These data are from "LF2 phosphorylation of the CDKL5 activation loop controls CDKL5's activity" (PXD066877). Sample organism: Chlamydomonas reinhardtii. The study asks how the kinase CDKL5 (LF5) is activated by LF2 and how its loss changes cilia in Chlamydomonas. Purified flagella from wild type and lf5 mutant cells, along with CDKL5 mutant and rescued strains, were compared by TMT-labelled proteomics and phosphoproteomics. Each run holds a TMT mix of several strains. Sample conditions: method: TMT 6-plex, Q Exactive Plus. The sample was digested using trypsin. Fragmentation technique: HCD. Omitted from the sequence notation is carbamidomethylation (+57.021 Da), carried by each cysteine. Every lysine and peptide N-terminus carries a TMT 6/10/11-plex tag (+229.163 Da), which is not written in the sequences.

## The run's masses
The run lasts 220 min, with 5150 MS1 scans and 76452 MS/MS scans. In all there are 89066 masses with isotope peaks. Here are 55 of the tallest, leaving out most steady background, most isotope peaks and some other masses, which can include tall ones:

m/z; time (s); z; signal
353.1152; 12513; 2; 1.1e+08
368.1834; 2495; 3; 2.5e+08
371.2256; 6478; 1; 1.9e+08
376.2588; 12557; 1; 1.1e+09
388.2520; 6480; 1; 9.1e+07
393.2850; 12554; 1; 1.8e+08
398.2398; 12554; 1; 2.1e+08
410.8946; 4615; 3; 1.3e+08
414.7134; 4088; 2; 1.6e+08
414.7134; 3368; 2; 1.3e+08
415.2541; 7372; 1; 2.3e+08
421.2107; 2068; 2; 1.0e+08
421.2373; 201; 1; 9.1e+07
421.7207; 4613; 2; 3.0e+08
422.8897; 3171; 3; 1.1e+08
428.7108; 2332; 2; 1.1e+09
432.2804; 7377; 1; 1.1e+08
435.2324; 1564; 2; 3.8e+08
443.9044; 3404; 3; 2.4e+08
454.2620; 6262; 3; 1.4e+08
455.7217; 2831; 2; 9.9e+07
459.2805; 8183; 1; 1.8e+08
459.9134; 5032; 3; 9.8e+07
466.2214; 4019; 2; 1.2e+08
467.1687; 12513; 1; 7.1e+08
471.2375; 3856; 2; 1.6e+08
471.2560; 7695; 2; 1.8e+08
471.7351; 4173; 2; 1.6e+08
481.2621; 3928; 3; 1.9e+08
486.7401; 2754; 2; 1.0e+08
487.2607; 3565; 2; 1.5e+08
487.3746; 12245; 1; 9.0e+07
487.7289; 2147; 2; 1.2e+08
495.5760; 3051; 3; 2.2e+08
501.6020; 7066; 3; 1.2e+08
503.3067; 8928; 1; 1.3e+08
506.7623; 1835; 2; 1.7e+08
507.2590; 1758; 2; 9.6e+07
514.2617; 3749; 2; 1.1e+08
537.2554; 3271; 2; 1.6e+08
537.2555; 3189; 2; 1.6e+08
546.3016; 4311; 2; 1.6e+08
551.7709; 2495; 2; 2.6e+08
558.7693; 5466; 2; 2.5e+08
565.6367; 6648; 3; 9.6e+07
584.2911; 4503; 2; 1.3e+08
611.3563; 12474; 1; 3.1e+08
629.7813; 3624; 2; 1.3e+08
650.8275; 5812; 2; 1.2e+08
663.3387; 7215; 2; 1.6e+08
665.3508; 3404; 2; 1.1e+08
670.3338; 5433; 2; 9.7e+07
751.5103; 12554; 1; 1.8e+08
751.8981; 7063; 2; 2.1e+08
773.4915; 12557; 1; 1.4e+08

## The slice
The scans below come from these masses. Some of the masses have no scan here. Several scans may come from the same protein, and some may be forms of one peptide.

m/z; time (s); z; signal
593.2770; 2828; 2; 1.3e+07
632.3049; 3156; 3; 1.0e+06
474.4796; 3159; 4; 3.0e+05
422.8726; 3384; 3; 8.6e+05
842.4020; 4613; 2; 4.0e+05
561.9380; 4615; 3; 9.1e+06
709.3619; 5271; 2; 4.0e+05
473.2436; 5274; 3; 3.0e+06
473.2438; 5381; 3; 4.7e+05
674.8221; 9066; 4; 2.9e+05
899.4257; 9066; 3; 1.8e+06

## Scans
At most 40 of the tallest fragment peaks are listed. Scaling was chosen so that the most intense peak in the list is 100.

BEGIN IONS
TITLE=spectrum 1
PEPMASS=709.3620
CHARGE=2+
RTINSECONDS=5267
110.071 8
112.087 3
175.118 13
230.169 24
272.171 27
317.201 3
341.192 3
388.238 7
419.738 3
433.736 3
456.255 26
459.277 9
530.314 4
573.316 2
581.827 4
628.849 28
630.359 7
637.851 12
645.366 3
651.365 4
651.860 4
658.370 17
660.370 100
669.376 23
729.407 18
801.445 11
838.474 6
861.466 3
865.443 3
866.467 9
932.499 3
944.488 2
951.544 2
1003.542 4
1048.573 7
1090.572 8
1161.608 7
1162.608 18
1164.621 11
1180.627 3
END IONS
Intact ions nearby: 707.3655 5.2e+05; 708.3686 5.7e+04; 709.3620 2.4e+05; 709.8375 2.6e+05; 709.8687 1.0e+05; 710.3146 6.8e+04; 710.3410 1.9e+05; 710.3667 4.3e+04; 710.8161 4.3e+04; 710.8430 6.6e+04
Fragment assignments: 175.118 [y1]; 272.171 [y2]; 317.201 [b1]; 388.238 [b2]; 459.277 [b3]; 530.314 [b4]; 658.370 [b5]; 729.407 [b6]; 866.467 [b7]; 433.736 [b7++]; 341.192 [y3-H3PO4]; 861.466 [y8-H3PO4]; 932.499 [y9-H3PO4]; 1003.542 [y10-H3PO4]; 1048.573 [b9-H3PO4]; 573.316 [b10-H3PO4++]; 838.474 [a7]; 660.370 [precursor-H3PO4++]; 110.071 [immonium H]; 112.087 [immonium R-NH3]; 230.169 [whole tag]
Best candidate: SAAAQAHLS[+79.9663]PR
Confidence: 0.99
Protein: Uncharacterized protein (CHLRE_05g243801v5, A0A2K3DSB2)

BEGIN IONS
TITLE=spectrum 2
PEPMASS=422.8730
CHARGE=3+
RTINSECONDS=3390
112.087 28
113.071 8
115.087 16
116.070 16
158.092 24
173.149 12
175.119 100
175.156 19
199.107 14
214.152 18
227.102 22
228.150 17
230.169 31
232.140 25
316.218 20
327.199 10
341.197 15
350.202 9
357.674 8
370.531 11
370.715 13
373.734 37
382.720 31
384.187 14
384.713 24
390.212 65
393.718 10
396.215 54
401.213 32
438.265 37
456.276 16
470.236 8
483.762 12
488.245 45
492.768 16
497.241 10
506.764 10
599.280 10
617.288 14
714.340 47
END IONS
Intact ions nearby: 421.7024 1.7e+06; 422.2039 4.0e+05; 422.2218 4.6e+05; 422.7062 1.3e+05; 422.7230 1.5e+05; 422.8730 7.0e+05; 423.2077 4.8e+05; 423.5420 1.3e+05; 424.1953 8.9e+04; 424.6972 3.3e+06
Fragment assignments: 175.119 [y1]; 401.213 [y3]; 488.245 [y4]; 617.288 [y5]; 714.340 [y6]; 357.674 [y6++]; 158.092 [y1-NH3]; 384.187 [y3-NH3]; 470.236 [y4-H2O]; 599.280 [y5-H2O]; 228.150 [b2-H3PO4++]; 341.197 [b4-H3PO4++]; 384.713 [b5-H3PO4++]; 390.212 [precursor-H3PO4+++]; 199.107 [int PE-CO]; 227.102 [int PE]; 112.087 [immonium R-NH3]; 230.169 [whole tag]
Best candidate: S[+79.9663]RPESPER
Confidence: 0.99
Protein: Uncharacterized protein (CHLRE_05g243801v5, A0A2K3DSB2)

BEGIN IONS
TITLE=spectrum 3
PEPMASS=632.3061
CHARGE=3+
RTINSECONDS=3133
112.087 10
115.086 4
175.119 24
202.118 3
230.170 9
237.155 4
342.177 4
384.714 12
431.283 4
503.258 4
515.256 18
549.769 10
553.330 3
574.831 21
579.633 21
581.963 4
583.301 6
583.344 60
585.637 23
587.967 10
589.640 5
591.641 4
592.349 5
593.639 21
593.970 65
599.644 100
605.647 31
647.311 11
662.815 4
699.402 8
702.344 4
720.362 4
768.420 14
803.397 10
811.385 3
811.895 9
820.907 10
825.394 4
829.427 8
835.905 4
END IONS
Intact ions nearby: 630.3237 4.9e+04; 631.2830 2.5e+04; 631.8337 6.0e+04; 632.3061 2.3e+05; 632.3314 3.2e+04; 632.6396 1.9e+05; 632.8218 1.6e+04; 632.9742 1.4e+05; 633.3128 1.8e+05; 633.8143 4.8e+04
Fragment assignments: 175.119 [y1]; 503.258 [y5]; 647.311 [y7]; 515.256 [y10++]; 237.155 [b2++]; 699.402 [b4]; 342.177 [y3-NH3]; 549.769 [y11-H3PO4++]; 662.815 [y13-H3PO4++]; 553.330 [b3-NH3]; 768.420 [b5-H3PO4]; 384.714 [b5-H3PO4++]; 811.895 [b14-H3PO4++]; 599.644 [precursor-H3PO4+++]; 112.087 [immonium R-NH3]; 230.170 [whole tag]
Best candidate: SRPES[+79.9663]PERGSGSPSR
Confidence: 0.99
Protein: Uncharacterized protein (CHLRE_05g243801v5, A0A2K3DSB2)

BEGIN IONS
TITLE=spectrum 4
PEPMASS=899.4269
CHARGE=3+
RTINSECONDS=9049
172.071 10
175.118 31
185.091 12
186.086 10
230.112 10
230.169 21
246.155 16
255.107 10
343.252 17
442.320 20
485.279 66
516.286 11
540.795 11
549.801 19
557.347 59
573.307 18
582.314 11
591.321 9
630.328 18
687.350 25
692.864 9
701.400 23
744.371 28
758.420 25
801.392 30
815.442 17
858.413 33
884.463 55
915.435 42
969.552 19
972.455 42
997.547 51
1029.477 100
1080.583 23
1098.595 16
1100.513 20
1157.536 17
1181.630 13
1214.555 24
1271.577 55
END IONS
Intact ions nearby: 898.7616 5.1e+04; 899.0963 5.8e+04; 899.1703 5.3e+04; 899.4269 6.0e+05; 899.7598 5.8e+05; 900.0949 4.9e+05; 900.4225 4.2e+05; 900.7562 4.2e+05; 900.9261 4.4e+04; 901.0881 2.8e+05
Fragment assignments: 175.118 [y1]; 246.155 [y2]; 516.286 [y6]; 573.307 [y7]; 630.328 [y8]; 687.350 [y9]; 744.371 [y10]; 801.392 [y11]; 858.413 [y12]; 915.435 [y13]; 972.455 [y14]; 1029.477 [y15]; 1100.513 [y16]; 1157.536 [y17]; 1214.555 [y18]; 1271.577 [y19]; 343.252 [b1]; 442.320 [b2]; 557.347 [b3]; 701.400 [b5]; 758.420 [b6]; 815.442 [b7]; 884.463 [b8-H3PO4]; 997.547 [b9-H3PO4]; 1098.595 [b10-H3PO4]; 172.071 [int GGG]; 186.086 [int QG]; 230.112 [int TQ]; 230.169 [whole tag]
Best candidate: LVDGSGGS[+79.9663]LTTQGGGAGGGGGGGGGGGGVAR
Confidence: 0.95
Other contenders: LVDGSGGSLT[+79.9663]TQGGGAGGGGGGGGGGGGVAR (0.05)
Protein: Uncharacterized protein (CHLRE_05g243801v5, A0A2K3DSB2)

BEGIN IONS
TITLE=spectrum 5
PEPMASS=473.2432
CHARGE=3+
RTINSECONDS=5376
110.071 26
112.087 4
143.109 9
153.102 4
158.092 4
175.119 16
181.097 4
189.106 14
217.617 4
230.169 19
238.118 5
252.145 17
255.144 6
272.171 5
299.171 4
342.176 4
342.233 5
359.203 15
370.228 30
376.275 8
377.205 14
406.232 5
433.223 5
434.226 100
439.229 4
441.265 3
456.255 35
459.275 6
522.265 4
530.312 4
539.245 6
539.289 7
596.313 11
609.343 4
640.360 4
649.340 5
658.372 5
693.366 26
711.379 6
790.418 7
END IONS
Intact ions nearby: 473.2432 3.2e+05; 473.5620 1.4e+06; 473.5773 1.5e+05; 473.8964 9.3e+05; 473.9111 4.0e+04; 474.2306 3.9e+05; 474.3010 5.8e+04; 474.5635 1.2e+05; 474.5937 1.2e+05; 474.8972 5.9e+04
Fragment assignments: 175.119 [y1]; 272.171 [y2]; 359.203 [y3]; 609.343 [y5]; 539.245 [b3]; 158.092 [y1-NH3]; 255.144 [y2-NH3]; 342.176 [y3-NH3]; 370.228 [b2-H3PO4]; 441.265 [b3-H3PO4]; 640.360 [b5-H3PO4]; 110.071 [immonium H]; 112.087 [immonium R-NH3]; 230.169 [whole tag]
Best candidate: S[+79.9663]AAAQAHLSPR
Confidence: 0.98
Protein: Uncharacterized protein (CHLRE_05g243801v5, A0A2K3DSB2)

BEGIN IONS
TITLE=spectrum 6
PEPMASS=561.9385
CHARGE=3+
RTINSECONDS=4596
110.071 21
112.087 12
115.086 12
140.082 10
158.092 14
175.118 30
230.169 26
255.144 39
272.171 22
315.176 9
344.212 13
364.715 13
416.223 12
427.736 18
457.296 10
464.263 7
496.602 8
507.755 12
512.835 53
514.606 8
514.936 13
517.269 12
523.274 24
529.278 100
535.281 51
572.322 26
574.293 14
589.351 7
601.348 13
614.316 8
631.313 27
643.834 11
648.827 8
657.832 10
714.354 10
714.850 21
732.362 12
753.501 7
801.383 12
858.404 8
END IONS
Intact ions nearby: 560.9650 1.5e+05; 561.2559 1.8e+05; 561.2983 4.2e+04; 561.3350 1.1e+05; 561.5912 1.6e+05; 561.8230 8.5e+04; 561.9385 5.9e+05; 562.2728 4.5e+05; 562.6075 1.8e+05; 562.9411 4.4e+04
Fragment assignments: 175.118 [y1]; 272.171 [y2]; 416.223 [y4]; 517.269 [y5]; 574.293 [y6]; 631.313 [y7]; 732.362 [y8]; 344.212 [b1]; 457.296 [b2]; 572.322 [b3]; 364.715 [b4++]; 158.092 [y1-NH3]; 255.144 [y2-NH3]; 714.354 [y8-H2O]; 801.383 [y9-H3PO4]; 858.404 [y10-H3PO4]; 507.755 [y11-H3PO4++]; 427.736 [b6-H3PO4++]; 535.281 [b9-H3PO4++]; 614.316 [b11-H3PO4++]; 657.832 [b12-H3PO4++]; 529.278 [precursor-H3PO4+++]; 112.087 [immonium R-NH3]; 230.169 [whole tag]
Best candidate: NLDRGS[+79.9663]TGGTGSPR
Confidence: 0.95
Protein: Uncharacterized protein (CHLRE_05g243801v5, A0A2K3DSB2)

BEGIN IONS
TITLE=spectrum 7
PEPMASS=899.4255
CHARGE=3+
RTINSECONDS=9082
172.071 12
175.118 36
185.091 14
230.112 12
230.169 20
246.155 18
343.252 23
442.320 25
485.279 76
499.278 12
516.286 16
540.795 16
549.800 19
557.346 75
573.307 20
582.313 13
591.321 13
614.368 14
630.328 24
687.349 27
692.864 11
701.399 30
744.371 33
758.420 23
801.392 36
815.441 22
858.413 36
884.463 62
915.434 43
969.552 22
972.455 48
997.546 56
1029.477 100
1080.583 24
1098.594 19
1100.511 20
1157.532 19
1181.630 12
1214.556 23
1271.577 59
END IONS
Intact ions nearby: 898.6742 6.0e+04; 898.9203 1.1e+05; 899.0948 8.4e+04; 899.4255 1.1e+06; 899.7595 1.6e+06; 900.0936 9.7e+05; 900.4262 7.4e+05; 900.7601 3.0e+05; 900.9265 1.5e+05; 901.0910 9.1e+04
The same precursor as scan 4. Shared peaks include scan 4's y12, y13, y14, y15, y16, y17, y18 and y19.
Fragment assignments: 175.118 [y1]; 246.155 [y2]; 516.286 [y6]; 573.307 [y7]; 630.328 [y8]; 687.349 [y9]; 744.371 [y10]; 801.392 [y11]; 858.413 [y12]; 915.434 [y13]; 972.455 [y14]; 1029.477 [y15]; 1100.511 [y16]; 1157.532 [y17]; 1214.556 [y18]; 1271.577 [y19]; 343.252 [b1]; 442.320 [b2]; 557.346 [b3]; 614.368 [b4]; 701.399 [b5]; 758.420 [b6]; 815.441 [b7]; 884.463 [b8-H3PO4]; 997.546 [b9-H3PO4]; 1098.594 [b10-H3PO4]; 172.071 [int GGG]; 230.112 [int TQ]; 230.169 [whole tag]
Best candidate: LVDGSGGS[+79.9663]LTTQGGGAGGGGGGGGGGGGVAR
Confidence: 0.98
Protein: Uncharacterized protein (CHLRE_05g243801v5, A0A2K3DSB2)

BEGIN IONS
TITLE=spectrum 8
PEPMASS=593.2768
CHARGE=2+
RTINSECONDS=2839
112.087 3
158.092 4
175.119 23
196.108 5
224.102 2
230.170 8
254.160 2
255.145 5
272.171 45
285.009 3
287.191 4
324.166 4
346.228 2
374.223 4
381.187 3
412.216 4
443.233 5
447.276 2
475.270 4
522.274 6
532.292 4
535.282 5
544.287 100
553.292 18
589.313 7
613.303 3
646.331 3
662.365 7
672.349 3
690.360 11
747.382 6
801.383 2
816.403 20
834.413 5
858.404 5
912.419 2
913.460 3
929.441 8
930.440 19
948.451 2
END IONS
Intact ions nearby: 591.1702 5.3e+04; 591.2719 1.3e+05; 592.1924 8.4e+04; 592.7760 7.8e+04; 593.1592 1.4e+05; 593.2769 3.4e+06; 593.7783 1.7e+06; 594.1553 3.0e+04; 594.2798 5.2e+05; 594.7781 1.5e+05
Fragment assignments: 175.119 [y1]; 272.171 [y2]; 287.191 [b1]; 374.223 [b2]; 475.270 [b3]; 532.292 [b4]; 589.313 [b5]; 690.360 [b6]; 747.382 [b7]; 158.092 [y1-NH3]; 254.160 [y2-H2O]; 255.145 [y2-NH3]; 613.303 [y7-H3PO4]; 801.383 [y9-H3PO4]; 672.349 [b6-H2O]; 816.403 [b8-H3PO4]; 913.460 [b9-H3PO4]; 346.228 [a2]; 447.276 [a3]; 662.365 [a6]; 544.287 [precursor-H3PO4++]; 112.087 [immonium R-NH3]; 230.170 [whole tag]
Best candidate: GSTGGTGS[+79.9663]PR
Confidence: 0.99
Protein: Uncharacterized protein (CHLRE_05g243801v5, A0A2K3DSB2)

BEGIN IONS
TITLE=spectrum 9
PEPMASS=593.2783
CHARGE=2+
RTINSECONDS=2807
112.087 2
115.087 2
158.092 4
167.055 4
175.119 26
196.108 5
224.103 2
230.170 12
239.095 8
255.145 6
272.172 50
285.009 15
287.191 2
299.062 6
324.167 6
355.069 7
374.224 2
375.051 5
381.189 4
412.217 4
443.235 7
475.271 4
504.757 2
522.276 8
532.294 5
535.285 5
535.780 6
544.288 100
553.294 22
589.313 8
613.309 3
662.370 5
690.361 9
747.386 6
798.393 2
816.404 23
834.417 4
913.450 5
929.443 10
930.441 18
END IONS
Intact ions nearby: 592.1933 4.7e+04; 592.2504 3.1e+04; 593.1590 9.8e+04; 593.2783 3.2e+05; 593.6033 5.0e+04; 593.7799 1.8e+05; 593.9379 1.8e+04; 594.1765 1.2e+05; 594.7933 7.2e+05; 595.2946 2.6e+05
The same precursor as scan 8. Shared peaks include that scan's b2, b3, b4, b5, b6, b7, y1 and y2.
Fragment assignments: 175.119 [y1]; 272.172 [y2]; 287.191 [b1]; 374.224 [b2]; 475.271 [b3]; 532.294 [b4]; 589.313 [b5]; 690.361 [b6]; 747.386 [b7]; 158.092 [y1-NH3]; 255.145 [y2-NH3]; 613.309 [y7-H3PO4]; 816.404 [b8-H3PO4]; 913.450 [b9-H3PO4]; 662.370 [a6]; 544.288 [precursor-H3PO4++]; 112.087 [immonium R-NH3]; 230.170 [whole tag]
Best candidate: GSTGGTGS[+79.9663]PR
Confidence: 0.99
Protein: Uncharacterized protein (CHLRE_05g243801v5, A0A2K3DSB2)

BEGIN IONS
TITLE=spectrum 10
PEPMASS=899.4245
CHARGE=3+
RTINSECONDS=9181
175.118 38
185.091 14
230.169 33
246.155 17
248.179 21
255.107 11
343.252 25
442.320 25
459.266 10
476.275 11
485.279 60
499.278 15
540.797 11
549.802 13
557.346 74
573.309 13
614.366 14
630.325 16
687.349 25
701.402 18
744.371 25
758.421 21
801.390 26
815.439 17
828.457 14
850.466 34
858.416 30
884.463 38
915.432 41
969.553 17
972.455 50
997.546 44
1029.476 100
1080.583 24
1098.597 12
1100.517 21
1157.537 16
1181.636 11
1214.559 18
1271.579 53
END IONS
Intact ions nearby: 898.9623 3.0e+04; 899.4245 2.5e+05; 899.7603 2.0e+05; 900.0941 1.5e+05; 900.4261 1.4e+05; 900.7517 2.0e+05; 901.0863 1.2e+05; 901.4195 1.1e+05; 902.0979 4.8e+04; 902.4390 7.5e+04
The same precursor as scan 7, but 2 min later. Shared peaks include that scan's y12, y13, y14, y15, y16, y17, y18 and y19.
Fragment assignments: 175.118 [y1]; 246.155 [y2]; 459.266 [y5]; 573.309 [y7]; 630.325 [y8]; 687.349 [y9]; 744.371 [y10]; 801.390 [y11]; 858.416 [y12]; 915.432 [y13]; 972.455 [y14]; 1029.476 [y15]; 1100.517 [y16]; 1157.537 [y17]; 1214.559 [y18]; 1271.579 [y19]; 343.252 [b1]; 442.320 [b2]; 557.346 [b3]; 614.366 [b4]; 701.402 [b5]; 758.421 [b6]; 815.439 [b7]; 884.463 [b8-H3PO4]; 997.546 [b9-H3PO4]; 1098.597 [b10-H3PO4]; 230.169 [whole tag]
Best candidate: LVDGSGGS[+79.9663]LTTQGGGAGGGGGGGGGGGGVAR
Confidence: 0.98
Protein: Uncharacterized protein (CHLRE_05g243801v5, A0A2K3DSB2)

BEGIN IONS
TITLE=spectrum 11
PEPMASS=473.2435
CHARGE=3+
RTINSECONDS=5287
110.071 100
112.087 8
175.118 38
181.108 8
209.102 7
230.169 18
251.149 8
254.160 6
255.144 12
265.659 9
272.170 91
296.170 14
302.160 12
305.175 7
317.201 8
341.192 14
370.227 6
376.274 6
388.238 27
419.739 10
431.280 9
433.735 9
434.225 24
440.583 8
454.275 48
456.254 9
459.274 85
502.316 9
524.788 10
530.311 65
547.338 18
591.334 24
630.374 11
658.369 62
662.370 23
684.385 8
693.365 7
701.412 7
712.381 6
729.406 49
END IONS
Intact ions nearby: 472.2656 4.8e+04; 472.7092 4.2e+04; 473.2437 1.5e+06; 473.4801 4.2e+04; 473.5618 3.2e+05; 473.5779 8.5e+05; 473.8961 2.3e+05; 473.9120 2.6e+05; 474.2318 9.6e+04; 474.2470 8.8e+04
The same neutral mass as scan 1, at another charge and at about the same time. Recurring here: scan 1's b2, b3, b4, b5, b6, b7++, y1 and y2.
Fragment assignments: 175.118 [y1]; 272.170 [y2]; 317.201 [b1]; 388.238 [b2]; 459.274 [b3]; 530.311 [b4]; 658.369 [b5]; 729.406 [b6]; 433.735 [b7++]; 254.160 [y2-H2O]; 255.144 [y2-NH3]; 341.192 [y3-H3PO4]; 454.275 [y4-H3PO4]; 591.334 [y5-H3PO4]; 296.170 [y5-H3PO4++]; 662.370 [y6-H3PO4]; 370.227 [b2-H2O]; 712.381 [b6-NH3]; 524.788 [b9-H3PO4++]; 431.280 [a3]; 502.316 [a4]; 630.374 [a5]; 701.412 [a6]; 440.583 [precursor-H3PO4+++]; 181.108 [int AH-CO]; 209.102 [int AH]; 251.149 [int HL]; 110.071 [immonium H]; 112.087 [immonium R-NH3]; 230.169 [whole tag]
Best candidate: SAAAQAHLS[+79.9663]PR
Confidence: 0.99
Protein: Uncharacterized protein (CHLRE_05g243801v5, A0A2K3DSB2)

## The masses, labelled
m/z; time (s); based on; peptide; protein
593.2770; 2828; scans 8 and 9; GSTGGTGS[+79.9663]PR; Uncharacterized protein (A0A2K3DSB2)
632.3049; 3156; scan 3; SRPES[+79.9663]PERGSGSPSR; Uncharacterized protein (A0A2K3DSB2)
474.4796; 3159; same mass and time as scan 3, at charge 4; SRPES[+79.9663]PERGSGSPSR; Uncharacterized protein (A0A2K3DSB2)
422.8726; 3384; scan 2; S[+79.9663]RPESPER; Uncharacterized protein (A0A2K3DSB2)
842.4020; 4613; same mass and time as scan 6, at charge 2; NLDRGS[+79.9663]TGGTGSPR; Uncharacterized protein (A0A2K3DSB2)
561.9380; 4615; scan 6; NLDRGS[+79.9663]TGGTGSPR; Uncharacterized protein (A0A2K3DSB2)
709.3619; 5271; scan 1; SAAAQAHLS[+79.9663]PR; Uncharacterized protein (A0A2K3DSB2)
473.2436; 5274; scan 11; SAAAQAHLS[+79.9663]PR; Uncharacterized protein (A0A2K3DSB2)
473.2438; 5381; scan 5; S[+79.9663]AAAQAHLSPR; Uncharacterized protein (A0A2K3DSB2)
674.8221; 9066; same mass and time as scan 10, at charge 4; LVDGSGGS[+79.9663]LTTQGGGAGGGGGGGGGGGGVAR; Uncharacterized protein (A0A2K3DSB2)
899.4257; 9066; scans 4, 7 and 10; LVDGSGGS[+79.9663]LTTQGGGAGGGGGGGGGGGGVAR; Uncharacterized protein (A0A2K3DSB2)

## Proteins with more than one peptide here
- Scans 1, 2, 3, 4, 5, 6, 7, 8, 9, 10 and 11: 6 peptides of Uncharacterized protein (CHLRE_05g243801v5, A0A2K3DSB2). These scans cover residues 496-509, 522-567 and 881-891 of its 1772 residues.